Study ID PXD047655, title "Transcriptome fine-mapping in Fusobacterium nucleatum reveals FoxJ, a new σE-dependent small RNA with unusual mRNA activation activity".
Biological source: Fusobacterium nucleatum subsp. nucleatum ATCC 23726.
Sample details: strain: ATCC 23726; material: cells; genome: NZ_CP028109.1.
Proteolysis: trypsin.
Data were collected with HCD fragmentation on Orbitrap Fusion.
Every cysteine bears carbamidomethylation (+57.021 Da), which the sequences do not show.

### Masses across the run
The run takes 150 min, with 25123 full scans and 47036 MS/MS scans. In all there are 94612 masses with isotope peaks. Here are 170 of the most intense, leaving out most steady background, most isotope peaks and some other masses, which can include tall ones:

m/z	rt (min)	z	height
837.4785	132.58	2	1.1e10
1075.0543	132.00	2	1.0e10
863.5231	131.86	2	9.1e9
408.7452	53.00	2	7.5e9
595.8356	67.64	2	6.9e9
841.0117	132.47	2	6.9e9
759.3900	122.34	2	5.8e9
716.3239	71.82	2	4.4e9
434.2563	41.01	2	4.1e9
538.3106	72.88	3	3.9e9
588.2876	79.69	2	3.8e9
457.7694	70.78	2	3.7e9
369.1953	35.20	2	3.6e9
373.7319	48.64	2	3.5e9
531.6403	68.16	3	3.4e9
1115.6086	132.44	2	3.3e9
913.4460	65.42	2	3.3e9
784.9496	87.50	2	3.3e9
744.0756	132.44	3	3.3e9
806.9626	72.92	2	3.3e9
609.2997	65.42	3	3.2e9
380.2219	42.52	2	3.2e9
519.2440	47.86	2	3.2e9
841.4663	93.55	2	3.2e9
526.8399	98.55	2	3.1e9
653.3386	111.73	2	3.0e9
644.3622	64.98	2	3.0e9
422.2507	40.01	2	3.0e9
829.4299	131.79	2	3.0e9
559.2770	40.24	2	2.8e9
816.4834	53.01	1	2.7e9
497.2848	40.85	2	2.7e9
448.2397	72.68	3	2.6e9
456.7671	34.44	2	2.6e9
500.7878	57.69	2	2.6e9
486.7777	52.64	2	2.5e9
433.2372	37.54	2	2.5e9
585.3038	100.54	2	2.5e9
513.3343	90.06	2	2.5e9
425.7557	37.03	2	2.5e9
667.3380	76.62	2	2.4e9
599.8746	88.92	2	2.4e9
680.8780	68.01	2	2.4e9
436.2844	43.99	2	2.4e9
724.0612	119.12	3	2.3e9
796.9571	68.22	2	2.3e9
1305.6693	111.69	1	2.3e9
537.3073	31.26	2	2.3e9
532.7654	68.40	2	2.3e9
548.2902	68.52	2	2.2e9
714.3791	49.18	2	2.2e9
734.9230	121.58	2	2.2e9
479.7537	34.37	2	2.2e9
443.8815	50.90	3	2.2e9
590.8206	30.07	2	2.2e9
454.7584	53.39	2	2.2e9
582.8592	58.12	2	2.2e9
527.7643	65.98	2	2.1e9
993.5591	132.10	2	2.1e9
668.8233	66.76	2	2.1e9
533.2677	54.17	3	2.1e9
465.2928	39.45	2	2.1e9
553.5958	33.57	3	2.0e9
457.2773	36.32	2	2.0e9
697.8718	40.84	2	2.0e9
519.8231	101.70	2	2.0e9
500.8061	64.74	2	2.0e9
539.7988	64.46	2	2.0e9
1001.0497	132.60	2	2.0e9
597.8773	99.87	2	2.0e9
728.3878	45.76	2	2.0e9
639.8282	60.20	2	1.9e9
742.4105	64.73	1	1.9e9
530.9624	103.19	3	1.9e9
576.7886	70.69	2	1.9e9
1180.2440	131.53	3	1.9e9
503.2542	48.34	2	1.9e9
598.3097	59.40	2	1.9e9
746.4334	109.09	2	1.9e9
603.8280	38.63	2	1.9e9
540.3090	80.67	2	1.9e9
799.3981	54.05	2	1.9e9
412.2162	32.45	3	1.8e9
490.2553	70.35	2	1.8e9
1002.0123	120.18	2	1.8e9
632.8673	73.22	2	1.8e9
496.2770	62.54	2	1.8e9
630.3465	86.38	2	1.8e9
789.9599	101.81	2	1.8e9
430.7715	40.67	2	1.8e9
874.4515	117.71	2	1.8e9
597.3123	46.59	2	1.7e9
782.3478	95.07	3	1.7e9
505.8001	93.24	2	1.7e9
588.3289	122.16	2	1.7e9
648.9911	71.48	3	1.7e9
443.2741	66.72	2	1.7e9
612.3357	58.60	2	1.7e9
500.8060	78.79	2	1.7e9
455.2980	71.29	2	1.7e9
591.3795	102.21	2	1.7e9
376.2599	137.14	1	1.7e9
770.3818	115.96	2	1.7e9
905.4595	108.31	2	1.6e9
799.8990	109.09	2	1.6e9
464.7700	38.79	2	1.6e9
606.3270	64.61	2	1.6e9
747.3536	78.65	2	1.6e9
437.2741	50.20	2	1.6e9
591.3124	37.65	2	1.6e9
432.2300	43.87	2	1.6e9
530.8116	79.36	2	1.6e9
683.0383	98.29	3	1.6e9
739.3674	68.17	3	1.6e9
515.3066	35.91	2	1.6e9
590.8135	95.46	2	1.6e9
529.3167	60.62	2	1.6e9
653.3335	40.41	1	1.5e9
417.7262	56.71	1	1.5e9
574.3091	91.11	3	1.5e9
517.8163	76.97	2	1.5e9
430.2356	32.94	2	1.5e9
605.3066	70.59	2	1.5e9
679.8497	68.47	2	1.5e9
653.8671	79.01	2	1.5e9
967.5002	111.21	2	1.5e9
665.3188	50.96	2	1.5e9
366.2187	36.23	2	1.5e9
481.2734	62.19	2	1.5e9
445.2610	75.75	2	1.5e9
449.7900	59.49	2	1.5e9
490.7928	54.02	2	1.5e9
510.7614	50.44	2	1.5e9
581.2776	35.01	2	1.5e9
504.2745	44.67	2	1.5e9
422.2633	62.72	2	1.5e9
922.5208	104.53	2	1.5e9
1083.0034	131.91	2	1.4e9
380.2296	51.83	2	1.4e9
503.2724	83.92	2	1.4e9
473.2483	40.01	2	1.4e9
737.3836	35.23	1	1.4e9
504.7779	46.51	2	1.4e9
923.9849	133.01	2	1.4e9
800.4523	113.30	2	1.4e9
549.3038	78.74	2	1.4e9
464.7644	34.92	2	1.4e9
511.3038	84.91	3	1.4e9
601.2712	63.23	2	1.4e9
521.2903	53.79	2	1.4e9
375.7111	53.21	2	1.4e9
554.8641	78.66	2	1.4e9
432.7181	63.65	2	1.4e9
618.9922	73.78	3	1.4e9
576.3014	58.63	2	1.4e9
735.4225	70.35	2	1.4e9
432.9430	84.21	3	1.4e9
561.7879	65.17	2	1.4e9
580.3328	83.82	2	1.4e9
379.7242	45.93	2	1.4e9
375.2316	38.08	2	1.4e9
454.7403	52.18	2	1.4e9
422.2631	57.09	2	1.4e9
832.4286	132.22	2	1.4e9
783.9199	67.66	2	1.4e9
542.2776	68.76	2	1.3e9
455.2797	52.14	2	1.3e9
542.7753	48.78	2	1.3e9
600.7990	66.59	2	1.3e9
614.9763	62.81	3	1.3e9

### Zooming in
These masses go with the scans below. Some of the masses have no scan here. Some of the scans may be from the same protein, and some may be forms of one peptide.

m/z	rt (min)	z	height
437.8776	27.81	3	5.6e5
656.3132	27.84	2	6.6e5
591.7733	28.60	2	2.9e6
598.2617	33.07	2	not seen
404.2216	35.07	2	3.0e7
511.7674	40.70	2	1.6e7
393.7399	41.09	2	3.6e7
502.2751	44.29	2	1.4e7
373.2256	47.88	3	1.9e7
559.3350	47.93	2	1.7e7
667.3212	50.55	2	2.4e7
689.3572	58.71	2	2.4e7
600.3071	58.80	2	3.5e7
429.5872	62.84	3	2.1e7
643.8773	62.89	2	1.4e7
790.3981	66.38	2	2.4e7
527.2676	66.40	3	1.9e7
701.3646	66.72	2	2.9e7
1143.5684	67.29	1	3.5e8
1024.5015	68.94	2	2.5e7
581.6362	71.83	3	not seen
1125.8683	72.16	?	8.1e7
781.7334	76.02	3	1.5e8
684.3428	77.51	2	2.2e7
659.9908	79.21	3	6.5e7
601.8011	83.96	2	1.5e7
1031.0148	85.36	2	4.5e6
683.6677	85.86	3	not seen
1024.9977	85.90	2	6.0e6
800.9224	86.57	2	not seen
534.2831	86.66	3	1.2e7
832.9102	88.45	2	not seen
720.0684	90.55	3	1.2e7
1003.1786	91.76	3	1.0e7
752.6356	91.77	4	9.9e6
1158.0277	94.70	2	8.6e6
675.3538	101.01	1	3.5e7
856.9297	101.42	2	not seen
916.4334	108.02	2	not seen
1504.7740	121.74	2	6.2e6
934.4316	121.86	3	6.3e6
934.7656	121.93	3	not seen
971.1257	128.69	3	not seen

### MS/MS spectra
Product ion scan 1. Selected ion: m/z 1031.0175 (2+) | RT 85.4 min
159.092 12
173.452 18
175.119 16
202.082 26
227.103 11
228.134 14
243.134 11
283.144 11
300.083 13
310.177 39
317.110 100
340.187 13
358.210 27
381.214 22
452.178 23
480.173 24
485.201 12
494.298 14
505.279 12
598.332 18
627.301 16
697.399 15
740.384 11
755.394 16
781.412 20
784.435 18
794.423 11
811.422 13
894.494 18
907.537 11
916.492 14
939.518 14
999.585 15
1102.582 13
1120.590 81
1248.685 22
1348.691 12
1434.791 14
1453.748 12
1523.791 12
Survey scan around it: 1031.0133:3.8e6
Peak assignments: y_2 +YK = 310.177; y_3 +A = 381.214; y_4 +L = 494.298; y_7 +GTE = 781.412; y_8 +I = 894.494; y_10 +PE = 1120.590; y_11 +K = 1248.685; y_13 +SV = 1434.791; b_2 +SN = 202.082; b_3 +D = 317.110; b_4 +Y = 480.173; y_10-H2O = 1102.582; b_3-NH3 = 300.083; a_4 = 452.178; internal PE = 227.103; internal EI = 243.134; internal PEI = 340.187; internal PEIGTE = 627.301
Plausible peptides:
- SNDYFSVKPEIGTELAYK - almost certain

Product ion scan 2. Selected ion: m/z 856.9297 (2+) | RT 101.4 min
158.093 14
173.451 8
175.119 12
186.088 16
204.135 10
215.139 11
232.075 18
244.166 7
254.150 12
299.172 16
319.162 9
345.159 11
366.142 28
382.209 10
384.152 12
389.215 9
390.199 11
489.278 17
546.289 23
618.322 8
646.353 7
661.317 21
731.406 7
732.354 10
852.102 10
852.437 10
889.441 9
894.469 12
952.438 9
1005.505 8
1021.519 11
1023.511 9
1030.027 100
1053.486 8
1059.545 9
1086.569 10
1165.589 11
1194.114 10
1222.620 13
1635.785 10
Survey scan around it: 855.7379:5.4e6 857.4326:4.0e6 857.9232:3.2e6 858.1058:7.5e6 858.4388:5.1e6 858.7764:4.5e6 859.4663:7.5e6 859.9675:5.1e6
Peak assignments: y_2 +GK = 204.135; y_3 +D = 319.162; y_4 +A = 390.199; y_6 +GV = 546.289; y_7 +N(deam) = 661.317; y_8 +A = 732.354; y_10 +GY = 952.438; y_11 +T = 1053.486; b_2 +NA = 186.088; b_3 +L = 299.172; b_4-H2O = 382.209; a_2 = 158.093
Plausible peptides:
- NALTFLTGYAN(deam)GVADGK - almost certain

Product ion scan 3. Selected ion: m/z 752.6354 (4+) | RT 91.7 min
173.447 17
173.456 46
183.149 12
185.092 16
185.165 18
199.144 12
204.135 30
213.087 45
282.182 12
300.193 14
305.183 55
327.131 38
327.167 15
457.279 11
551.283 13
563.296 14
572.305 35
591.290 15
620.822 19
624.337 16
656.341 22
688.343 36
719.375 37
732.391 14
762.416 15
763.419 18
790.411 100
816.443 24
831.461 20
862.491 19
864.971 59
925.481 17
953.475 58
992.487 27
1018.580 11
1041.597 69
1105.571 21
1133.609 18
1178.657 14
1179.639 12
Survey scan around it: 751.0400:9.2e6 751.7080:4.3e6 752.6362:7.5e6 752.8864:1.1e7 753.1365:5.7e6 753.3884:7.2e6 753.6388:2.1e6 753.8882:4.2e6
Peak assignments: y_2 +GK = 204.135; y_3 +T = 305.183; y_7 = 732.391; y_8 +V = 831.461; y_10 +PI = 1041.597; y_11 +H = 1178.657; y_15^2 = 816.443; y_16^2 +P = 864.971; b_5 = 457.279; b_6 +D = 572.305; b_7 +F = 719.375; b_8 +A = 790.411; b_9 +Y = 953.475; b_4-NH3 = 327.167; a_8 = 762.416; a_9 = 925.481; internal PD-CO = 185.092; internal PD = 213.087; internal PDN = 327.131; internal PPENL = 551.283; internal PENLH = 591.290; internal PIVENA = 624.337; internal PPENLH = 688.343
Plausible peptides:
- KGSAIDFAYPDNPPENLHPIVENAITGK - highly likely
Apparently also in the isolation window: ESGVDGVVSSVLETK/2 at m/z 753.39, with y_7 = 763.419; y_8 = 862.491; y_10 = 1018.580; y_11 = 1133.609

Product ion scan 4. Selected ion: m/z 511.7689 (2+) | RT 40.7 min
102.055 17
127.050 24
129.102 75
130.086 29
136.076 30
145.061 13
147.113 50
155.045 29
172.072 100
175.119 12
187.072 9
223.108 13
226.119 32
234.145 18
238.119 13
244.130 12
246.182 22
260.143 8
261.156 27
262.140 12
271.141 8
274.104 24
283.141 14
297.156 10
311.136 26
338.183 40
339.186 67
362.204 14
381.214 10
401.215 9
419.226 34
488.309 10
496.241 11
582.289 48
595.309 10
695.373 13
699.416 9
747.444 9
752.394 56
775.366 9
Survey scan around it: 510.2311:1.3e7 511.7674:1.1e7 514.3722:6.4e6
Peak assignments: y_1 +K = 147.113; y_2 +N = 261.156; y_3 +T = 362.204; y_4 +G = 419.226; y_5 +Y = 582.289; y_6 +L = 695.373; y_7 +G = 752.394; b_2 +GN = 172.072; b_3 +V = 271.141; y_1-H2O = 129.102; y_1-NH3 = 130.086; y_2-NH3 = 244.130; y_4-H2O = 401.215; y_6-H2O^2 = 339.186; b_2-NH3 = 155.045; b_4-NH3 = 311.136; imm. Y = 136.076
Plausible peptides:
- GNVGLYGTNK - almost certain

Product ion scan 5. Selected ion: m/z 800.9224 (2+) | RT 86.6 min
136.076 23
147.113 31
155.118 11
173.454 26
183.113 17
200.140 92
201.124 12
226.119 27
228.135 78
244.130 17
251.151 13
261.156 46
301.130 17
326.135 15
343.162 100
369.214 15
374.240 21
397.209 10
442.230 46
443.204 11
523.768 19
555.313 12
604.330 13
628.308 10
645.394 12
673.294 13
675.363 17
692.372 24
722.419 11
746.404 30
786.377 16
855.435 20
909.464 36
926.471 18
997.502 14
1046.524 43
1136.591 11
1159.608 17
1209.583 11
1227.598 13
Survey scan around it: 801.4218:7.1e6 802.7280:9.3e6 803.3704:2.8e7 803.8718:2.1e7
Peak assignments: y_1 +K = 147.113; y_2 +N = 261.156; y_3 +L = 374.240; y_5 +TE = 604.330; y_6 +A = 675.363; y_7 +A = 746.404; y_8 +Y = 909.464; y_9 +H = 1046.524; y_9^2 = 523.768; y_10 +I = 1159.608; b_2 +NI = 228.135; b_3 +D = 343.162; b_4 +V = 442.230; b_5 +I = 555.313; b_6 +H = 692.372; b_7 +Y = 855.435; b_8 +A = 926.471; b_9 +A = 997.502; b_11 +TE = 1227.598; y_2-NH3 = 244.130; b_3-NH3 = 326.135; b_11-H2O = 1209.583; a_2 = 200.140; internal IH = 251.151; internal HY = 301.130; internal HYAA = 443.204; imm. Y = 136.076
Plausible peptides:
- NIDVIHYAATELNK - almost certain

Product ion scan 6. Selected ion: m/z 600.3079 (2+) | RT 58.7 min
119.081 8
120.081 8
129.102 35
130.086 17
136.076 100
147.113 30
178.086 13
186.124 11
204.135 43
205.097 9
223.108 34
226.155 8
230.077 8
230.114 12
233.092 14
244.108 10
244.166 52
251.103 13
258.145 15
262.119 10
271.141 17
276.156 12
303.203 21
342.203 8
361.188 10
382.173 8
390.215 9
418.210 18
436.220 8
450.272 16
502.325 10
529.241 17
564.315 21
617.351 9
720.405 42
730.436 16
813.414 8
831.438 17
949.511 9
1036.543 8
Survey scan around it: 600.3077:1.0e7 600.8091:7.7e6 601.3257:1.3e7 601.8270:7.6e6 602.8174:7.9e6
Peak assignments: y_1 +K = 147.113; y_2 +G = 204.135; y_3 +V = 303.203; y_4 +F = 450.272; y_5 +N = 564.315; y_7 +GV = 720.405; y_9 +TQ = 949.511; y_10 +S = 1036.543; b_2 +YS = 251.103; y_1-H2O = 129.102; y_1-NH3 = 130.086; y_2-H2O = 186.124; y_8-NH3 = 831.438; b_2-H2O = 233.092; a_2 = 223.108; internal TQ = 230.114; internal NF = 262.119; internal GVN = 271.141; internal VNF = 361.188; internal GVNF = 418.210; imm. F = 120.081; imm. Y = 136.076
Plausible peptides:
- YSTQGVNFVGK - almost certain

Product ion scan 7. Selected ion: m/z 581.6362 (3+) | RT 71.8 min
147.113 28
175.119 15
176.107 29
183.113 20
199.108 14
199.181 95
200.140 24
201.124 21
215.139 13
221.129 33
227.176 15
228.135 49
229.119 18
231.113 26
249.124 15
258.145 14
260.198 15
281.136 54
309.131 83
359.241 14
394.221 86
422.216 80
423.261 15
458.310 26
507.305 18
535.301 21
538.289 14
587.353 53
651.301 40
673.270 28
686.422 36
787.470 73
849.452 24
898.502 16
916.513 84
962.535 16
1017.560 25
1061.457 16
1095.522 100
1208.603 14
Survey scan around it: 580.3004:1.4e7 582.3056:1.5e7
Peak assignments: y_1 +K = 147.113; y_2 +L = 260.198; y_3 +Y = 423.261; y_4 +D = 538.289; y_9 = 1095.522; y_10 +L = 1208.603; b_2 +II = 227.176; b_6 = 535.301; a_2 = 199.181; a_6 = 507.305; internal IGG = 228.135; internal GGGH = 309.131; internal PTTEED = 673.270
Plausible peptides:
- IIGGGHLPTTEEDYLK - highly likely

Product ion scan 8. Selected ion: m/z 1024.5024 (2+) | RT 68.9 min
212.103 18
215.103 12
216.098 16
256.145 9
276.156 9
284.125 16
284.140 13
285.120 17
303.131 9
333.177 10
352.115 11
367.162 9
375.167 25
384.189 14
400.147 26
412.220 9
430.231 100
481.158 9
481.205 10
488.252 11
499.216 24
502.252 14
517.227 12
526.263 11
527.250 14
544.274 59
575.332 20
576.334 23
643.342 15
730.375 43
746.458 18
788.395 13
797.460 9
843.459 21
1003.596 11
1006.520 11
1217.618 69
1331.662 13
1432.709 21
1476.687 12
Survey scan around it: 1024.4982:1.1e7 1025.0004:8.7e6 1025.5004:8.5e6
Peak assignments: y_2 +EK = 276.156; y_3 +G = 333.177; y_4 +P = 430.231; y_5 +N = 544.274; y_6 +V = 643.342; y_7 +S = 730.375; y_8 +L = 843.459; y_9 +Y = 1006.520; y_11 +PN = 1217.618; y_12 +N = 1331.662; y_13 +T = 1432.709; b_2 +VD = 215.103; b_5 +TNS = 517.227; y_4-H2O = 412.220; y_5-H2O = 526.263; y_5-NH3 = 527.250; b_5-H2O = 499.216; internal NP = 212.103; internal TN = 216.098; internal PGE = 284.125; internal TNS-H2O = 285.120; internal TNS = 303.131; internal PNY = 375.167; internal PNYL = 488.252
Plausible peptides:
- VDTNSVTNPNYLSVNPGEK - almost certain

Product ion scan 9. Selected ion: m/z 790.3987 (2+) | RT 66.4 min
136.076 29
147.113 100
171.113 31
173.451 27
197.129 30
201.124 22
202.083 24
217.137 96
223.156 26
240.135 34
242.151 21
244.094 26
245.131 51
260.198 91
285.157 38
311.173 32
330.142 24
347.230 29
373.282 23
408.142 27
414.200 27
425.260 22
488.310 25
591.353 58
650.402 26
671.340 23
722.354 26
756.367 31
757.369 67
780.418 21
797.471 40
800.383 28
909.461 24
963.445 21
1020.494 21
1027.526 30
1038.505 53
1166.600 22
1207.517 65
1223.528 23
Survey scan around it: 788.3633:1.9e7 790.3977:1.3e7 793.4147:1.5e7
Peak assignments: y_1 +K = 147.113; y_2 +L = 260.198; y_3 +I = 373.282; y_4 +D = 488.310; y_6 +YE = 780.418; y_7 +E = 909.461; y_8 +E = 1038.505; y_9 +K = 1166.600; b_2 +LG = 171.113; b_3 +N = 285.157; b_4 +E = 414.200; b_6 +KE = 671.340; b_7 +E = 800.383; b_8 +Y = 963.445; b_10 +ED = 1207.517; y_8-H2O = 1020.494; internal NE = 244.094; internal YED = 408.142; imm. Y = 136.076
Plausible peptides:
- LGNEKEEYEDILK - almost certain

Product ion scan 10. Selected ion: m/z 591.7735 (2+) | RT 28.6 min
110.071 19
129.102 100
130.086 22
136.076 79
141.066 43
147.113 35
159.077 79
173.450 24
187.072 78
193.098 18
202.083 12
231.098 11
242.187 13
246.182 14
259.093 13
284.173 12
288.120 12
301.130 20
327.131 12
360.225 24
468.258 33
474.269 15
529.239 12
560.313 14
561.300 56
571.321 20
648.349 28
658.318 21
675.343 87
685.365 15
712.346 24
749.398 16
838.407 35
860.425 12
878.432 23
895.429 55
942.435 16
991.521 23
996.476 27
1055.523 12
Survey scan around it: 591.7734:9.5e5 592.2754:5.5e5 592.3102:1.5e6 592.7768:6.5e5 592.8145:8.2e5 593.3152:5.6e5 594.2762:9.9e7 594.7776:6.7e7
Peak assignments: y_1 +K = 147.113; y_2 +V = 246.182; y_3 +N = 360.225; y_4 +N = 474.269; y_5 +S = 561.300; y_6 +N = 675.343; y_7 +Y = 838.407; y_8 +G = 895.429; y_9 +T = 996.476; b_2 +GE = 187.072; b_3 +T = 288.120; y_1-H2O = 129.102; y_1-NH3 = 130.086; y_6-NH3 = 658.318; b_4-H2O = 327.131; a_2 = 159.077; internal NS = 202.083; internal ET = 231.098; imm. Y = 136.076
Plausible peptides:
- GETGYNSNNVK - almost certain

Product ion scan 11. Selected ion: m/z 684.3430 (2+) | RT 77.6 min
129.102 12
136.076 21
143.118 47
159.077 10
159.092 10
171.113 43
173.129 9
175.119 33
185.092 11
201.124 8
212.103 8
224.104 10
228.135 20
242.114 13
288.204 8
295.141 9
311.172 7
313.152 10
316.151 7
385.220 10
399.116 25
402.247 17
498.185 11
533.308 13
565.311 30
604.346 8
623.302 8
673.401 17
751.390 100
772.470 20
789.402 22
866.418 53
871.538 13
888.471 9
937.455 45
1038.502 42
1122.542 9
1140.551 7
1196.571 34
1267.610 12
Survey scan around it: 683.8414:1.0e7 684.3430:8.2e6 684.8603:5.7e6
Peak assignments: y_1 +R = 175.119; y_2 +L = 288.204; y_3 +N = 402.247; y_4 +Y = 565.311; y_5 +W = 751.390; y_6 +D = 866.418; y_7 +A = 937.455; y_8 +T = 1038.502; y_10 +GT = 1196.571; y_11 +A = 1267.610; b_2 +VA = 171.113; b_3 +G = 228.135; y_3-NH3 = 385.220; b_4-H2O = 311.172; a_2 = 143.118; internal GT = 159.077; imm. Y = 136.076; imm. W = 159.092
Plausible peptides:
- VAGTTADWYNLR isolated at M+1 - almost certain

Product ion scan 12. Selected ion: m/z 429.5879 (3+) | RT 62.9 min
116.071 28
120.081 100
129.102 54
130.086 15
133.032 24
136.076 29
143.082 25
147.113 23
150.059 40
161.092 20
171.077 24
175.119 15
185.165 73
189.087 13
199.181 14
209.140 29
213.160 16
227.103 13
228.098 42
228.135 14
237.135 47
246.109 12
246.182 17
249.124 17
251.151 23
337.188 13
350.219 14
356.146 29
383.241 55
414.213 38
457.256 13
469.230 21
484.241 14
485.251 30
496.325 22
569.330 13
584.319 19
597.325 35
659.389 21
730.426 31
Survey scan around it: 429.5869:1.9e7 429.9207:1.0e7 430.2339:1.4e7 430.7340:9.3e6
Peak assignments: y_1 +K = 147.113; y_2 +V = 246.182; y_3 +H = 383.241; y_4 +I = 496.325; y_5 +Y = 659.389; y_6 +A = 730.426; b_2 +IV = 213.160; y_1-H2O = 129.102; y_1-NH3 = 130.086; a_2 = 185.165; internal STG-H2O = 228.098; internal GVA = 228.135; internal STG = 246.109; internal IHV = 350.219; internal YIH = 414.213; internal AYIH = 485.251; imm. Y = 136.076
Plausible peptides:
- IVSTGVAYIHVK - almost certain

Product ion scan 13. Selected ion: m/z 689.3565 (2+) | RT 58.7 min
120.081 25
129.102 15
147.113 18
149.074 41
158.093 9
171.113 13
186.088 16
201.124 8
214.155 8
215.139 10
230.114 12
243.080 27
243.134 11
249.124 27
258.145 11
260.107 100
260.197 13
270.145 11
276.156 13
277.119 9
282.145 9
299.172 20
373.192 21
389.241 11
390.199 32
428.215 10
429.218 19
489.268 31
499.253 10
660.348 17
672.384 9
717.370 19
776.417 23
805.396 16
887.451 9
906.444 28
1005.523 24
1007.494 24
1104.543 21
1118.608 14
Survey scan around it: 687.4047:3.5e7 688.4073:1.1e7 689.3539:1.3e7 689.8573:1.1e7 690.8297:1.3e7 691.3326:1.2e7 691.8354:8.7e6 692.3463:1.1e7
Peak assignments: y_1 +K = 147.113; y_2 +E = 276.156; y_3 +N = 390.199; y_4 +V = 489.268; y_7 +SSI = 776.417; y_9 +TQ = 1005.523; y_10 +I = 1118.608; b_2 +MQ = 260.107; b_3 +I = 373.192; y_1-H2O = 129.102; y_2-H2O = 258.145; y_8-NH3 = 887.451; b_2-NH3 = 243.080; internal SI = 201.124; internal IT = 215.139; internal TQ = 230.114
Plausible peptides:
- MQITQSSIVNEK - almost certain

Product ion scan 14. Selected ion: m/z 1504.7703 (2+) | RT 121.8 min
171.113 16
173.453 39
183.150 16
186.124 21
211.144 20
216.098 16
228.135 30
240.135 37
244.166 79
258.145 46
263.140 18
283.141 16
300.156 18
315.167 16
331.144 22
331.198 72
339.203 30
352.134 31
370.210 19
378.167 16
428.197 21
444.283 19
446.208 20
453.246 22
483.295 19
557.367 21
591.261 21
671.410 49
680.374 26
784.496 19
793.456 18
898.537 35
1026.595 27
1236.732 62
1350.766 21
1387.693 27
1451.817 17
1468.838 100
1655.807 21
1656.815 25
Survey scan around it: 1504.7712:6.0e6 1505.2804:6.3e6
Peak assignments: y_2 +PK = 244.166; y_3 +S = 331.198; y_4 +L = 444.283; y_5 +L = 557.367; y_6 +N = 671.410; y_7 +L = 784.496; y_8 +N = 898.537; y_9 +Q = 1026.595; y_11 +PI = 1236.732; y_12 +N = 1350.766; y_13 +T = 1451.817; b_2 +IG = 171.113; b_3 +S = 258.145; b_3-H2O = 240.135; internal PI-CO = 183.150; internal PI = 211.144; internal TN = 216.098; internal NL = 228.135; internal YV = 263.140; internal GSIG = 315.167; internal PIQ = 339.203; internal GMY = 352.134; internal YVD = 378.167; internal NPIQ = 453.246; internal PIQNLN = 680.374
Plausible peptides:
- IGSIGMYVDTSGVNYTNPIQNLNLLSPK - highly likely

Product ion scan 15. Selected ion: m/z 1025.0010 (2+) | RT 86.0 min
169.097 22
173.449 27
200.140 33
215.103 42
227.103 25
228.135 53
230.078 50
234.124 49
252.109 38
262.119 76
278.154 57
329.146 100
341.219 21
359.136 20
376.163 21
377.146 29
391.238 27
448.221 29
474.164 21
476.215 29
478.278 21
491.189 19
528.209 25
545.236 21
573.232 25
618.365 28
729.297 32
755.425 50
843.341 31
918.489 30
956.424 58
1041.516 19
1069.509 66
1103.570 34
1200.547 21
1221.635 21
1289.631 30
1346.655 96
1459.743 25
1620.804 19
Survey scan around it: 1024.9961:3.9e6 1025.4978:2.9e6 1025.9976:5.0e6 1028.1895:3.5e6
Peak assignments: y_2 +MK = 278.154; y_3 +L = 391.238; y_5 +NL = 618.365; y_6 +H = 755.425; y_7 +Y = 918.489; y_9 +GQ = 1103.570; y_11 +GE = 1289.631; y_12 +G = 1346.655; y_13 +L = 1459.743; b_2 +VD = 215.103; b_3 +N = 329.146; b_4 +F = 476.215; b_5-NH3 = 573.232; a_4 = 448.221; internal LGG = 228.135; internal NLL = 341.219; internal NFN = 376.163; internal DNF = 377.146; internal HNLL = 478.278; internal DNFN = 491.189
Plausible peptides:
- VDNFNLGGEGQYHNLLMK - almost certain

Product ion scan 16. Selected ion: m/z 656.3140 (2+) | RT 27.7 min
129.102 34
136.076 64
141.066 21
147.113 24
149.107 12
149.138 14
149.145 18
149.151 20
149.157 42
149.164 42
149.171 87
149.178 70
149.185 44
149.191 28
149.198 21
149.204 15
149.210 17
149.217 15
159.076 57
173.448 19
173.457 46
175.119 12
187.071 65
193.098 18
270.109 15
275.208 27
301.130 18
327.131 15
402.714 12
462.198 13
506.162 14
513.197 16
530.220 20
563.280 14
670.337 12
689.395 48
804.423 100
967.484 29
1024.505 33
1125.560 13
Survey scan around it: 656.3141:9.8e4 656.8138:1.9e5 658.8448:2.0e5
Relative to scan 10, this peptide measures about 129.08 Da heavier. The peaks in common include scan 10's b_2 and y_1. Shifted by that mass: that scan's y_6 to 804.423 (y_7 here), y_7 to 967.484 (y_8 here), y_8 to 1024.505 (y_9 here), y_9 to 1125.560 (y_10 here).
Peak assignments: y_1 +K = 147.113; y_2 +K = 275.208; y_6 = 689.395; y_7 +N(deam) = 804.423; y_7^2 = 402.714; y_8 +Y = 967.484; y_9 +G = 1024.505; y_10 +T = 1125.560; y_10^2 = 563.280; b_2 +GE = 187.071; y_1-H2O = 129.102; b_3-H2O = 270.109; b_4-H2O = 327.131; a_2 = 159.076; imm. Y = 136.076
Plausible peptides:
- GETGYN(deam)SNNVKK - almost certain

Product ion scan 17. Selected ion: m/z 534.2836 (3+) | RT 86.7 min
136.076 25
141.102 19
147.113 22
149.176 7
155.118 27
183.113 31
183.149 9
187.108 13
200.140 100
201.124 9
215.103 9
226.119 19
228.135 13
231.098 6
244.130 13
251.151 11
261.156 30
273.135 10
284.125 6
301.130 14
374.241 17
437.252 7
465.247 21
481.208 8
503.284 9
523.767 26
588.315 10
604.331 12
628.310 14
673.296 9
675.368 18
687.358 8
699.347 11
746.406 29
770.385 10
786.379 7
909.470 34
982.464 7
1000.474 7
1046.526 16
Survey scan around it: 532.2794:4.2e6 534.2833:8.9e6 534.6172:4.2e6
Same neutral mass as scan 5, at another charge and at about the same time. Shared peaks include scan 5's y_2, y_3, y_5, y_6, y_7, y_8, y_9 and y_9^2.
Peak assignments: y_1 +K = 147.113; y_2 +N = 261.156; y_3 +L = 374.241; y_4 +E = 503.284; y_5 +T = 604.331; y_6 +A = 675.368; y_7 +A = 746.406; y_8 +Y = 909.470; y_9 +H = 1046.526; y_9^2 = 523.767; y_12^2 +DVI = 687.358; b_2 +NI = 228.135; y_2-NH3 = 244.130; a_2 = 200.140; internal DV-CO = 187.108; internal DV = 215.103; internal TE = 231.098; internal IH = 251.151; internal HY-CO = 273.135; internal HY = 301.130; internal DVIH = 465.247; imm. Y = 136.076
Plausible peptides:
- NIDVIHYAATELNK - almost certain

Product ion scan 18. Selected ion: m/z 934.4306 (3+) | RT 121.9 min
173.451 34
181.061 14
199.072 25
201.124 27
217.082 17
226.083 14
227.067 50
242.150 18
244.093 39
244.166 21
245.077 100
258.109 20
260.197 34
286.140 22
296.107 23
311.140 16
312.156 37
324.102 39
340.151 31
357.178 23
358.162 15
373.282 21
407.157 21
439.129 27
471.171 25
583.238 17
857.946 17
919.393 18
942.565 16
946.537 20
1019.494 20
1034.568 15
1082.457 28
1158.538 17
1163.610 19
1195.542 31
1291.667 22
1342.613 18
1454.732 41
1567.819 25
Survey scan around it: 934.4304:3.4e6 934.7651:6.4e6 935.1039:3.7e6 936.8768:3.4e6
Peak assignments: y_2 +LK = 260.197; y_3 +L = 373.282; y_8 = 1034.568; y_9 +E = 1163.610; y_10 +Q = 1291.667; y_11 +Y = 1454.732; y_12 +L = 1567.819; y_13^2 +F = 857.946; y_15^2 +CY = 1019.494; y_17^2 +DY = 1158.538; b_2 +ED = 245.077; b_3 +I = 358.162; b_2-H2O = 227.067; b_3-H2O = 340.151; b_5-H2O = 583.238; a_2 = 217.082; internal IQ = 242.150; internal QD = 244.093; internal QE = 258.109; internal YC-CO = 296.107; internal YF = 311.140; internal YC = 324.102; internal DIQ = 357.178; internal QDY = 407.157; internal DYC = 439.129; internal CYF = 471.171
Plausible peptides:
- EDIQDYCYFLYQENRFEDLLK - almost certain

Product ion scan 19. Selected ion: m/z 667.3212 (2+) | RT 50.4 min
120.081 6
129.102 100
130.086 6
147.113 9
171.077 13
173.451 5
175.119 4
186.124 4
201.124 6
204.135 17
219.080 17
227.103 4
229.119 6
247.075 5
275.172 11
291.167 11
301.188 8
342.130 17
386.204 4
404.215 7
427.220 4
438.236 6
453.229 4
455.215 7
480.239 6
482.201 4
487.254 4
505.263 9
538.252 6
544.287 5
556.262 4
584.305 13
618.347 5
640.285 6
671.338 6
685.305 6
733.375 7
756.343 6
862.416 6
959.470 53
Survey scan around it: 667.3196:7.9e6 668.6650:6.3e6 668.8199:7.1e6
Peak assignments: y_1 +K = 147.113; y_2 +G = 204.135; y_3 +A = 275.172; y_4 +E = 404.215; y_5 +T = 505.263; y_6 +L = 618.347; y_7 +D = 733.375; y_8 +E = 862.416; y_9 +P = 959.470; y_9^2 = 480.239; y_10^2 +K = 544.287; b_2 +DM = 247.075; y_1-H2O = 129.102; y_1-NH3 = 130.086; y_2-H2O = 186.124; y_4-H2O = 386.204; y_5-H2O = 487.254; a_2 = 219.080; internal PED = 342.130; internal PEDL = 455.215; internal PEDLT = 556.262; internal PEDLTE = 685.305
Plausible peptides:
- DMKPEDLTEAGK - almost certain

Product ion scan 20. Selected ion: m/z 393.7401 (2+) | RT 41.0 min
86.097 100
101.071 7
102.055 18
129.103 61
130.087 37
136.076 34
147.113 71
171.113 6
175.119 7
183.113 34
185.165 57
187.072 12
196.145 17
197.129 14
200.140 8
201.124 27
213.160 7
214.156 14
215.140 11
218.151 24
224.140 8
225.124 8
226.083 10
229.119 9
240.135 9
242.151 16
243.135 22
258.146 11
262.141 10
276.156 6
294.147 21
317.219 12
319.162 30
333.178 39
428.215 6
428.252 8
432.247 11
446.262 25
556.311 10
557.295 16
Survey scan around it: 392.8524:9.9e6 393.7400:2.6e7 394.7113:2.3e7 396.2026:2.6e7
Peak assignments: y_1 +K = 147.113; y_2 +E = 276.156; y_3 +G = 333.178; y_4 +I = 446.262; b_2 +VI = 213.160; y_1-H2O = 129.103; y_1-NH3 = 130.087; y_2-H2O = 258.146; y_4-H2O = 428.252; y_5-H2O = 556.311; y_5-NH3 = 557.295; a_2 = 185.165; internal IG = 171.113; internal GE = 187.072; internal IQ-CO = 214.156; internal IQ = 242.151; internal QIGE = 428.215; imm. L/I = 86.097; imm. Q = 101.071; imm. E = 102.055
Plausible peptides:
- VIQIGEK - almost certain

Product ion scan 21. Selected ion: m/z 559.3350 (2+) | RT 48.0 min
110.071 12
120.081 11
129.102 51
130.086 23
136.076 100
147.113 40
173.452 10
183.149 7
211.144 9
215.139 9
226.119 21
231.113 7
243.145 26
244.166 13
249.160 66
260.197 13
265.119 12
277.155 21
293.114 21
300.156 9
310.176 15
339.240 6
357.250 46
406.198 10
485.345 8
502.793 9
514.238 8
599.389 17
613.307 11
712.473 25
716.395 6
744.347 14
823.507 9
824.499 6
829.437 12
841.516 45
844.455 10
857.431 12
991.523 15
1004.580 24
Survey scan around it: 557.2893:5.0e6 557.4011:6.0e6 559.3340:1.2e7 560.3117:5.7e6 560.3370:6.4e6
Peak assignments: y_1 +K = 147.113; y_2 +I = 260.197; y_3 +P = 357.250; y_4 +K = 485.345; y_5 +N = 599.389; y_6 +I = 712.473; y_7 +E = 841.516; y_8 +Y = 1004.580; y_8^2 = 502.793; b_2 +IY = 277.155; b_3 +E = 406.198; y_1-H2O = 129.102; y_1-NH3 = 130.086; y_3-H2O = 339.240; y_7-H2O = 823.507; a_2 = 249.160; internal PI-CO = 183.149; internal PI = 211.144; internal NK = 243.145; internal YE-CO = 265.119; internal YE = 293.114; imm. Y = 136.076
Plausible peptides:
- IYEINKPIK - almost certain

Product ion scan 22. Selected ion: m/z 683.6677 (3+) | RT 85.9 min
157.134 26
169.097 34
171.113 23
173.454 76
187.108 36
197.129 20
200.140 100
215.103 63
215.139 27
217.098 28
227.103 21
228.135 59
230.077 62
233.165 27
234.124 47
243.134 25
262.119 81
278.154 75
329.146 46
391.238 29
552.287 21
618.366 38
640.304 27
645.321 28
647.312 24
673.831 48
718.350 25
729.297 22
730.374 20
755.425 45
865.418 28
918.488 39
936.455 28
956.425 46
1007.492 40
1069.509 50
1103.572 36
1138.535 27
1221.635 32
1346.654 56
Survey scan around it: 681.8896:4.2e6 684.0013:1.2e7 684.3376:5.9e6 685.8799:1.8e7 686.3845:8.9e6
Same neutral mass as scan 15, at another charge and at about the same time. Recurring here: that scan's b_3, y_2, y_3, y_5, y_6, y_7, y_9 and y_12.
Peak assignments: y_2 +MK = 278.154; y_3 +L = 391.238; y_5 +NL = 618.366; y_6 +H = 755.425; y_7 +Y = 918.488; y_9 +GQ = 1103.572; y_9^2 = 552.287; y_11^2 +GE = 645.321; y_12 +G = 1346.654; y_12^2 = 673.831; y_13^2 +L = 730.374; b_2 +VD = 215.103; b_3 +N = 329.146; a_2 = 187.108; internal LGG = 228.135
Plausible peptides:
- VDNFNLGGEGQYHNLLMK - almost certain

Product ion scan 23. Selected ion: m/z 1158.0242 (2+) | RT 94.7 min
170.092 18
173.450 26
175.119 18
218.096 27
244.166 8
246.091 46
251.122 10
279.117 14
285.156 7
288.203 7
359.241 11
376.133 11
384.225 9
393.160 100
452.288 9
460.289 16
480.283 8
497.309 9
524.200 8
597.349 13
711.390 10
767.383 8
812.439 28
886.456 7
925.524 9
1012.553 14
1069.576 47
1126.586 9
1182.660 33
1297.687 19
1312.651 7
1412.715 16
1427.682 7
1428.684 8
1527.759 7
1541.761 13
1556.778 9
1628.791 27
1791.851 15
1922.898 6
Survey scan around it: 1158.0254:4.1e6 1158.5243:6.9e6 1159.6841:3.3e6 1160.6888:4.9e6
Peak assignments: y_1 +R = 175.119; y_2 +L = 288.203; y_3 +A = 359.241; y_4 +T = 460.289; y_5 +H = 597.349; y_6 +N = 711.390; y_7 +T = 812.439; y_8 +I = 925.524; y_9 +S = 1012.553; y_10 +G = 1069.576; y_11 +L = 1182.660; y_12 +D = 1297.687; y_13 +D = 1412.715; y_14 +E = 1541.761; y_15 +S = 1628.791; y_16 +Y = 1791.851; y_17 +M = 1922.898; b_2 +NM = 246.091; b_3 +F = 393.160; b_4 +M = 524.200; b_3-NH3 = 376.133; a_2 = 218.096; internal MF-CO = 251.122; internal MF = 279.117
Plausible peptides:
- NMFMYSEDDLGSITNHTALR - almost certain

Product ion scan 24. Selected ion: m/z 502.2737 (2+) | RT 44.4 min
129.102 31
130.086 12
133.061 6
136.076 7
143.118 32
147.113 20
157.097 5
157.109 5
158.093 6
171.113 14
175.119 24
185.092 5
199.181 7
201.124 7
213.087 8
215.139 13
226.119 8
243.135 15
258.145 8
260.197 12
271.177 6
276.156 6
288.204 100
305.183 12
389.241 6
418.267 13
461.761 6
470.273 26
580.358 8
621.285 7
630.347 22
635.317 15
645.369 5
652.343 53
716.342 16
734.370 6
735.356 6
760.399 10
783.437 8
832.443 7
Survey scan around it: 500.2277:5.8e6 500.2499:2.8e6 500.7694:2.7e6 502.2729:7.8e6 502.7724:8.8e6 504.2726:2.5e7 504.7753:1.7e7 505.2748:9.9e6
Peak assignments: y_1 +K = 147.113; y_3 +TG = 305.183; y_6 +NDS = 621.285; y_7 +L = 734.370; b_2 +GV = 157.097; y_1-NH3 = 130.086; a_2 = 129.102
Plausible peptides:
- GVLLNDSTGK - highly likely

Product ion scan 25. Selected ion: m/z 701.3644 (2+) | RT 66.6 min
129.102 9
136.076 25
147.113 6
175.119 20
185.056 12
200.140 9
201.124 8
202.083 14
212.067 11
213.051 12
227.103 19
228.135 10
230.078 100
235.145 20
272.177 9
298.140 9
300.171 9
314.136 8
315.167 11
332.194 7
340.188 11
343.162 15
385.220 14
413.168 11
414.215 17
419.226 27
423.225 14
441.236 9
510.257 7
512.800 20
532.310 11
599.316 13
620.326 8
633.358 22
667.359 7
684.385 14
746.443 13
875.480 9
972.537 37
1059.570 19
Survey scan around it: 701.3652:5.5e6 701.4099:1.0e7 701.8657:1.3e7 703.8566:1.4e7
Peak assignments: y_1 +K = 147.113; y_3 +NA = 332.194; y_4 +S = 419.226; y_5 +I = 532.310; y_6 +T = 633.358; y_7 +I = 746.443; y_8 +E = 875.480; y_9 +P = 972.537; y_10 +S = 1059.570; b_2 +DN = 230.078; b_3 +I = 343.162; y_1-H2O = 129.102; y_2-H2O = 200.140; y_2-NH3 = 201.124; b_2-H2O = 212.067; b_2-NH3 = 213.051; b_4-NH3 = 413.168; a_2 = 202.083; a_3 = 315.167; internal PE = 227.103; internal NI = 228.135; internal SPE = 314.136; internal PEI = 340.188; internal PEIT = 441.236
Plausible peptides:
- DNISPEITISNAK - almost certain

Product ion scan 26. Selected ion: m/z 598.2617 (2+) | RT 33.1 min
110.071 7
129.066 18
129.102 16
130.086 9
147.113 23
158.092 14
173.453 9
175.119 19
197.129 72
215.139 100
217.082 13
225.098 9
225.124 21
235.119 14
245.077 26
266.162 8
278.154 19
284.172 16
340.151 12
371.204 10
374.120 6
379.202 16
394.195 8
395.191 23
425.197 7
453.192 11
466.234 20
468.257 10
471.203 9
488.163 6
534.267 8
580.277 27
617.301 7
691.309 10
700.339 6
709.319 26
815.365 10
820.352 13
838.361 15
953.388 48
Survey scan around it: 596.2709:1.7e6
Peak assignments: y_1 +K = 147.113; y_2 +M = 278.154; y_3 +T = 379.202; y_4 +S = 466.234; y_5 +N = 580.277; y_6 +E = 709.319; y_7 +E = 838.361; y_8 +D = 953.388; y_1-H2O = 129.102; y_1-NH3 = 130.086; y_6-H2O = 691.309; y_7-H2O = 820.352; b_2-H2O = 225.124; b_3-H2O = 340.151; a_2 = 215.139; internal DE-CO = 217.082; internal DE = 245.077; internal DEE = 374.120; internal DEEN = 488.163
Plausible peptides:
- EIDEENSTMK - almost certain

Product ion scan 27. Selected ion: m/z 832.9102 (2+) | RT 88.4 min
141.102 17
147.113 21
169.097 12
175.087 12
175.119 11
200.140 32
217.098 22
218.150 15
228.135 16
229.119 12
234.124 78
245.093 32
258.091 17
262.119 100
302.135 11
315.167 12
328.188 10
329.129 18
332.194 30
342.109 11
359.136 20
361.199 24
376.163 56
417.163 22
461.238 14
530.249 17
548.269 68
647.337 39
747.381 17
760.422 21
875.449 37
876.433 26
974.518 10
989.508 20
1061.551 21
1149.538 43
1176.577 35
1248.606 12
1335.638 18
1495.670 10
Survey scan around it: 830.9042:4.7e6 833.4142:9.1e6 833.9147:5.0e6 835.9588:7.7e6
Peak assignments: y_1 +K = 147.113; y_2 +A = 218.150; y_3 +N = 332.194; y_4 +E = 461.238; y_5 +S = 548.269; y_6 +V = 647.337; y_7 +I = 760.422; y_8 +D = 875.449; y_9 +V = 974.518; y_10 +S = 1061.551; y_11 +D = 1176.577; b_2 +NF = 262.119; b_3 +N = 376.163; y_2-H2O = 200.140; y_3-NH3 = 315.167; b_2-NH3 = 245.093; b_3-NH3 = 359.136; a_2 = 234.124; internal NI = 228.135; internal ID = 229.119; internal DSV = 302.135; internal VDI = 328.188; internal DSVD = 417.163
Plausible peptides:
- NFNIDSVDIVSENAK - almost certain
Apparently also in the isolation window: APCSVCIETGVEWR/2 at m/z 832.38, with b_2 = 169.097; y_1 = 175.119; b_3 = 329.129; y_2 = 361.199; y_6 = 747.381; y_8 = 989.508; y_9 = 1149.538; y_10 = 1248.606; y_11 = 1335.638; y_12 = 1495.670

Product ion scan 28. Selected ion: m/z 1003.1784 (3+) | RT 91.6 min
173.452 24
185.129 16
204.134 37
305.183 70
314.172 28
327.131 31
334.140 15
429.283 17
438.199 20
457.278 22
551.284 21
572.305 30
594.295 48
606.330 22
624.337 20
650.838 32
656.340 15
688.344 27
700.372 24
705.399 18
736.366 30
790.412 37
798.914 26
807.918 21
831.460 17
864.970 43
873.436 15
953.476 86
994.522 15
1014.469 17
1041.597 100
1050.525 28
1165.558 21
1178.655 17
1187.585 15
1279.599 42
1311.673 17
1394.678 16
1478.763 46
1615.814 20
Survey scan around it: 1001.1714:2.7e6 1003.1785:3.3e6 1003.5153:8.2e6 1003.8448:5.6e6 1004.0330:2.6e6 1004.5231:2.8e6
Same neutral mass as scan 3, in a different charge state and at about the same time. Shared peaks include that scan's b_8, b_9, y_2, y_3, y_8, y_10, y_11 and y_16^2.
Peak assignments: y_2 +GK = 204.134; y_3 +T = 305.183; y_8 = 831.460; y_10 +PI = 1041.597; y_11 +H = 1178.655; y_16^2 = 864.970; b_5 = 457.278; b_6 +D = 572.305; b_8 +FA = 790.412; b_9 +Y = 953.476; b_10 +P = 1050.525; b_11 +D = 1165.558; b_12 +N = 1279.599; a_5 = 429.283; internal AI = 185.129; internal PDN = 327.131; internal DFA = 334.140; internal NPPE = 438.199; internal PPENL = 551.284; internal PIVENA = 624.337; internal PPENLH = 688.344
Plausible peptides:
- KGSAIDFAYPDNPPENLHPIVENAITGK - highly likely

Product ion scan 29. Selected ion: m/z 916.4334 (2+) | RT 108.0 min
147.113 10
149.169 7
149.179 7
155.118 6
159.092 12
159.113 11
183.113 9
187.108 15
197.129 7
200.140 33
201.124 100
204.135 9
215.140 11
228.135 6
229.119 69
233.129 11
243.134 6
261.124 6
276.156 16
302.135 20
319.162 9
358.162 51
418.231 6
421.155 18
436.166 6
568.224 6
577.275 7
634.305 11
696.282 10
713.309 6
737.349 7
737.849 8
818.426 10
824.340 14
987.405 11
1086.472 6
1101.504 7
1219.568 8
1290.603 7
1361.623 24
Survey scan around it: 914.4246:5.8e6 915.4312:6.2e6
Peak assignments: y_2 +KE = 276.156; y_8 = 1101.504; y_10 +PY = 1361.623; b_2 +DI = 229.119; b_3 +E = 358.162; a_2 = 201.124; internal IE-CO = 215.140; internal PY-CO = 233.129; internal IE = 243.134; internal PY = 261.124; internal PYC = 421.155; internal CFQ = 436.166; internal PYCF = 568.224; internal PYCFQ = 696.282; internal PYCFQQ = 824.340
Plausible peptides:
- DIEIPYCFQQYVKE - highly likely

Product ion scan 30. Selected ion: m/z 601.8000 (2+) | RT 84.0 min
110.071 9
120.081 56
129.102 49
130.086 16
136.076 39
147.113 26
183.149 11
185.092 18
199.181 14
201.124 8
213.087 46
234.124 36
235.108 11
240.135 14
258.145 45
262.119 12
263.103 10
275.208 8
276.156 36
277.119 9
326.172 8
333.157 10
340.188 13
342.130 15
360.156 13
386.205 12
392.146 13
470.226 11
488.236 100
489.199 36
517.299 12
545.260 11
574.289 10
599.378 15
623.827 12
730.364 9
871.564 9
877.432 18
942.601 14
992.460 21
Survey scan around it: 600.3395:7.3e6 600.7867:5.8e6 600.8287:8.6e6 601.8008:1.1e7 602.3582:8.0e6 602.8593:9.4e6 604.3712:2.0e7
Peak assignments: y_1 +K = 147.113; y_2 +E = 276.156; y_4 +PD = 488.236; y_6 +EI = 730.364; y_7 +F = 877.432; y_8 +D = 992.460; y_9^2 +P = 545.260; b_3 +LPD = 326.172; y_1-H2O = 129.102; y_1-NH3 = 130.086; y_2-H2O = 258.145; y_4-H2O = 470.226; a_2 = 183.149; internal PD-CO = 185.092; internal PD = 213.087; internal DF-CO = 235.108; internal DF = 263.103; internal FE = 277.119; internal EIP = 340.188; internal PDE = 342.130; internal PDF = 360.156; internal DFE = 392.146; internal PDFE = 489.199; imm. F = 120.081
Plausible peptides:
- LPDFEIPDEK - almost certain

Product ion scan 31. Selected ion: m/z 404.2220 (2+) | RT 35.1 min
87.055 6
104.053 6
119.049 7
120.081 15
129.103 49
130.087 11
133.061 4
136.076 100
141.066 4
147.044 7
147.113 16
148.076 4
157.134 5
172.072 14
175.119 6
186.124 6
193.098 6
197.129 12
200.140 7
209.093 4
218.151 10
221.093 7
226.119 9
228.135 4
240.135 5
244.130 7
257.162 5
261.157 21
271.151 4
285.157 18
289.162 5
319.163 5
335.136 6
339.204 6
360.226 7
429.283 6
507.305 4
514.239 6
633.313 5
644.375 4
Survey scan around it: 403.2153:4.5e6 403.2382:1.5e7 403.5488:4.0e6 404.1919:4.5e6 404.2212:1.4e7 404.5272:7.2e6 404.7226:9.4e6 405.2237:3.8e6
Peak assignments: y_1 +K = 147.113; y_2 +N = 261.157; y_3 +V = 360.226; y_6 +GNL = 644.375; b_2 +YG = 221.093; b_3 +N = 335.136; y_1-H2O = 129.103; y_1-NH3 = 130.087; y_2-NH3 = 244.130; a_2 = 193.098; internal GN = 172.072; internal NL-CO = 200.140; internal NL = 228.135; internal GNL = 285.157; imm. N = 87.055; imm. Y = 136.076
Plausible peptides:
- YGNLVNK - almost certain

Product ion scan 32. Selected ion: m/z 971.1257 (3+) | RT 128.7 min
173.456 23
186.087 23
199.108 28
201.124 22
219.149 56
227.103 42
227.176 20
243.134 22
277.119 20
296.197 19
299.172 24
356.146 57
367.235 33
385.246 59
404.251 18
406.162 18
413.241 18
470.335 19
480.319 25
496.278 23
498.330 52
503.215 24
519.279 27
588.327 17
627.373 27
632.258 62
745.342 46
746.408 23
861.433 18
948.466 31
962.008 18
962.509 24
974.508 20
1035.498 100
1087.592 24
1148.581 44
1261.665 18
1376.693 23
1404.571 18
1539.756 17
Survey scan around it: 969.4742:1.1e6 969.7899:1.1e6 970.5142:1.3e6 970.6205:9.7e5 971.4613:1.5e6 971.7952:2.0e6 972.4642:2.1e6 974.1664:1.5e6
Peak assignments: y_3 +EKK = 404.251; y_4 +D = 519.279; y_6 +NI = 746.408; y_7 +D = 861.433; y_8 +S = 948.466; y_9 +S = 1035.498; y_10 +L = 1148.581; y_11 +L = 1261.665; y_12 +D = 1376.693; y_13 +Y = 1539.756; a_2 = 219.149; internal PEE = 356.146; internal EEF = 406.162; internal PEEF = 503.215; internal PEEFE = 632.258; internal PEEFEI = 745.342
Plausible peptides:
- FVPEEFEIMSYYDLLSSDNIDEKK - highly likely

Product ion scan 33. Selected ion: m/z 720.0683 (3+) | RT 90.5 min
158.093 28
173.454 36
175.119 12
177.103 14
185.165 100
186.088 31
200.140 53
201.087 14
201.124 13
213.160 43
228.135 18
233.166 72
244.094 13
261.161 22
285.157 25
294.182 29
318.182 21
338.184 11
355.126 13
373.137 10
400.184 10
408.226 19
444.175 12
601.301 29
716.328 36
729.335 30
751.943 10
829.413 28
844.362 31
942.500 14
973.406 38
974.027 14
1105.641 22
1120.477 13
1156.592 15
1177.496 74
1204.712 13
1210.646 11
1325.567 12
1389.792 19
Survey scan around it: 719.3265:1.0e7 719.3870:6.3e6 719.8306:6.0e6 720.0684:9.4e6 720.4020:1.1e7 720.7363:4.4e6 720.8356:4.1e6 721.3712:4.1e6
Peak assignments: y_2 +FK = 294.182; y_3 +N = 408.226; y_4^2 +I = 261.161; b_2 +VI = 213.160; a_2 = 185.165; internal NAV = 285.157
Plausible peptides:
- VIAEEGAINAVANKSGIINFK - about even
Apparently also in the isolation window: LFGFEDNNYYR/2 at m/z 719.33, with y_1 = 175.119; b_3 = 318.182; y_2 = 338.184; y_5 = 729.335; y_6 = 844.362; y_7 = 973.406; y_9 = 1177.496

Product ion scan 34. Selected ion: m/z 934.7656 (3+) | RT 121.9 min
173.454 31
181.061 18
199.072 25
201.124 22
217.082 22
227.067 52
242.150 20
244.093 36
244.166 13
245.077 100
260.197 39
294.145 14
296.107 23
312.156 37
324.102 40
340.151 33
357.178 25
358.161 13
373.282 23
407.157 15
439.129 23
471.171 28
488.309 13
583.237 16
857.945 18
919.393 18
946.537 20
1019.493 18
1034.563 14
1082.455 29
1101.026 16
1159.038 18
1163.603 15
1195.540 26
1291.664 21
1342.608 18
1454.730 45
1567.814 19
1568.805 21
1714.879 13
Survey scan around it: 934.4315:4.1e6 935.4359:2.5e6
Peak assignments: y_2 +LK = 260.197; y_3 +L = 373.282; y_4 +D = 488.309; y_8 = 1034.563; y_9 +E = 1163.603; y_10 +Q = 1291.664; y_11 +Y = 1454.730; y_12 +L = 1567.814; y_13 +F = 1714.879; y_13^2 = 857.945; y_15^2 +CY = 1019.493; y_16^2 +Y = 1101.026; b_2 +ED = 245.077; b_3 +I = 358.161; b_2-H2O = 227.067; b_3-H2O = 340.151; b_5-H2O = 583.237; a_2 = 217.082; internal IQ = 242.150; internal QD = 244.093; internal YC-CO = 296.107; internal YC = 324.102; internal DIQ = 357.178; internal QDY = 407.157; internal DYC = 439.129; internal CYF = 471.171; y_12 isotope = 1568.805
Plausible peptides:
- EDIQDYCYFLYQENRFEDLLK isolated at M+1 - almost certain

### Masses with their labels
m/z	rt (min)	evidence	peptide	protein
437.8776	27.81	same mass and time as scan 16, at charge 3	GETGYN(deam)SNNVKK	Autotransporter beta-domain protein (D5RBA3)
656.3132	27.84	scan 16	GETGYN(deam)SNNVKK	Autotransporter beta-domain protein (D5RBA3)
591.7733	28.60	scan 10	GETGYNSNNVK	Autotransporter beta-domain protein (D5RBA3)
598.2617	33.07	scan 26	EIDEENSTMK	Autotransporter beta-domain protein (D5RBA3)
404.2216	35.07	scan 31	YGNLVNK	Autotransporter beta-domain protein (D5RBA3)
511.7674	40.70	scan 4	GNVGLYGTNK	Autotransporter beta-domain protein (D5RBA3)
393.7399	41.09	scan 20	VIQIGEK	Autotransporter beta-domain protein (D5RBA3)
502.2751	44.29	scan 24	GVLLNDSTGK	Autotransporter beta-domain protein (D5RBA3)
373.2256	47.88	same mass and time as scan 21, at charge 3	IYEINKPIK	Autotransporter beta-domain protein (D5RBA3)
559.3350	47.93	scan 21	IYEINKPIK	Autotransporter beta-domain protein (D5RBA3)
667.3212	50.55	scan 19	DMKPEDLTEAGK	Autotransporter beta-domain protein (D5RBA3)
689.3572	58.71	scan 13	MQITQSSIVNEK	Autotransporter beta-domain protein (D5RBA3)
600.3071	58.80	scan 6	YSTQGVNFVGK	Autotransporter beta-domain protein (D5RBA3)
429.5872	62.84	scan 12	IVSTGVAYIHVK	Autotransporter beta-domain protein (D5RBA3)
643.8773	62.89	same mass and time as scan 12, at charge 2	IVSTGVAYIHVK	Autotransporter beta-domain protein (D5RBA3)
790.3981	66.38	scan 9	LGNEKEEYEDILK	Uncharacterized protein (D5RBW8)
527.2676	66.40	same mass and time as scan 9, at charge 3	LGNEKEEYEDILK	Uncharacterized protein (D5RBW8)
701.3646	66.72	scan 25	DNISPEITISNAK	Autotransporter beta-domain protein (D5RBA3)
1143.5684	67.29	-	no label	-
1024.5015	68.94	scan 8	VDTNSVTNPNYLSVNPGEK	Autotransporter beta-domain protein (D5RBA3)
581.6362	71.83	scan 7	IIGGGHLPTTEEDYLK	Autotransporter beta-domain protein (D5RBA3)
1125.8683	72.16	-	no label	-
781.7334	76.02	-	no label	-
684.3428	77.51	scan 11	VAGTTADWYNLR isolated at M+1	Autotransporter beta-domain protein (D5RBA3)
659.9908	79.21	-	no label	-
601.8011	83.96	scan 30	LPDFEIPDEK	Autotransporter beta-domain protein (D5RBA3)
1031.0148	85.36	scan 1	SNDYFSVKPEIGTELAYK	Autotransporter beta-domain protein (D5RBA3)
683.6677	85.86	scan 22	VDNFNLGGEGQYHNLLMK	Autotransporter beta-domain protein (D5RBA3)
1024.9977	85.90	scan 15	VDNFNLGGEGQYHNLLMK	Autotransporter beta-domain protein (D5RBA3)
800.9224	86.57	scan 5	NIDVIHYAATELNK	Uncharacterized protein (D5RBW8)
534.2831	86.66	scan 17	NIDVIHYAATELNK	Uncharacterized protein (D5RBW8)
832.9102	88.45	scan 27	NFNIDSVDIVSENAK	Autotransporter beta-domain protein (D5RBA3)
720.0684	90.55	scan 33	VIAEEGAINAVANKSGIINFK (uncertain)	a variant or close relative of Autotransporter beta-domain protein (D5RBA3), if the peptide is right
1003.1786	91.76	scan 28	KGSAIDFAYPDNPPENLHPIVENAITGK	Autotransporter beta-domain protein (D5RBA3)
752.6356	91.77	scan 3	KGSAIDFAYPDNPPENLHPIVENAITGK	Autotransporter beta-domain protein (D5RBA3)
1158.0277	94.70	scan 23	NMFMYSEDDLGSITNHTALR	Autotransporter beta-domain protein (D5RBA3)
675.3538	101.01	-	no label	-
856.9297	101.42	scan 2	NALTFLTGYAN(deam)GVADGK	Autotransporter beta-domain protein (D5RBA3)
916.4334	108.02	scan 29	DIEIPYCFQQYVKE	Uncharacterized protein (D5RBW8)
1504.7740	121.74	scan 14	IGSIGMYVDTSGVNYTNPIQNLNLLSPK	Autotransporter beta-domain protein (D5RBA3)
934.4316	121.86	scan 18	EDIQDYCYFLYQENRFEDLLK	Uncharacterized protein (D5RBW8)
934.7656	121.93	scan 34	EDIQDYCYFLYQENRFEDLLK isolated at M+1	Uncharacterized protein (D5RBW8)
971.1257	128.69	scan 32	FVPEEFEIMSYYDLLSSDNIDEKK	Uncharacterized protein (D5RBW8)

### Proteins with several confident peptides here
- Scans 1, 2, 3, 4, 6, 7, 8, 10, 11, 12, 13, 14, 15, 16, 19, 20, 21, 22, 23, 24, 25, 26, 27, 28, 30 and 31: 24 peptides of Autotransporter beta-domain protein (HMPREF0397_0488, D5RBA3). These scans cover residues 231-240, 311-331, 435-441, 450-493, 549-557, 594-605, 636-650, 660-677, 745-756, 821-832, 846-858, 889-905, 1027-1038, 1086-1095, 1355-1374, 1402-1411, 1618-1636, 1652-1679, 1698-1704, 2014-2031 and 2063-2074 of its 2122 residues. Scan 33 may belong here too.
- Scans 5, 9, 17, 18, 29, 32 and 34: 5 peptides of Uncharacterized protein (HMPREF0397_0703, D5RBW8). These scans cover residues 112-135, 161-174, 244-256, 266-286 and 295-308 of its 308 residues.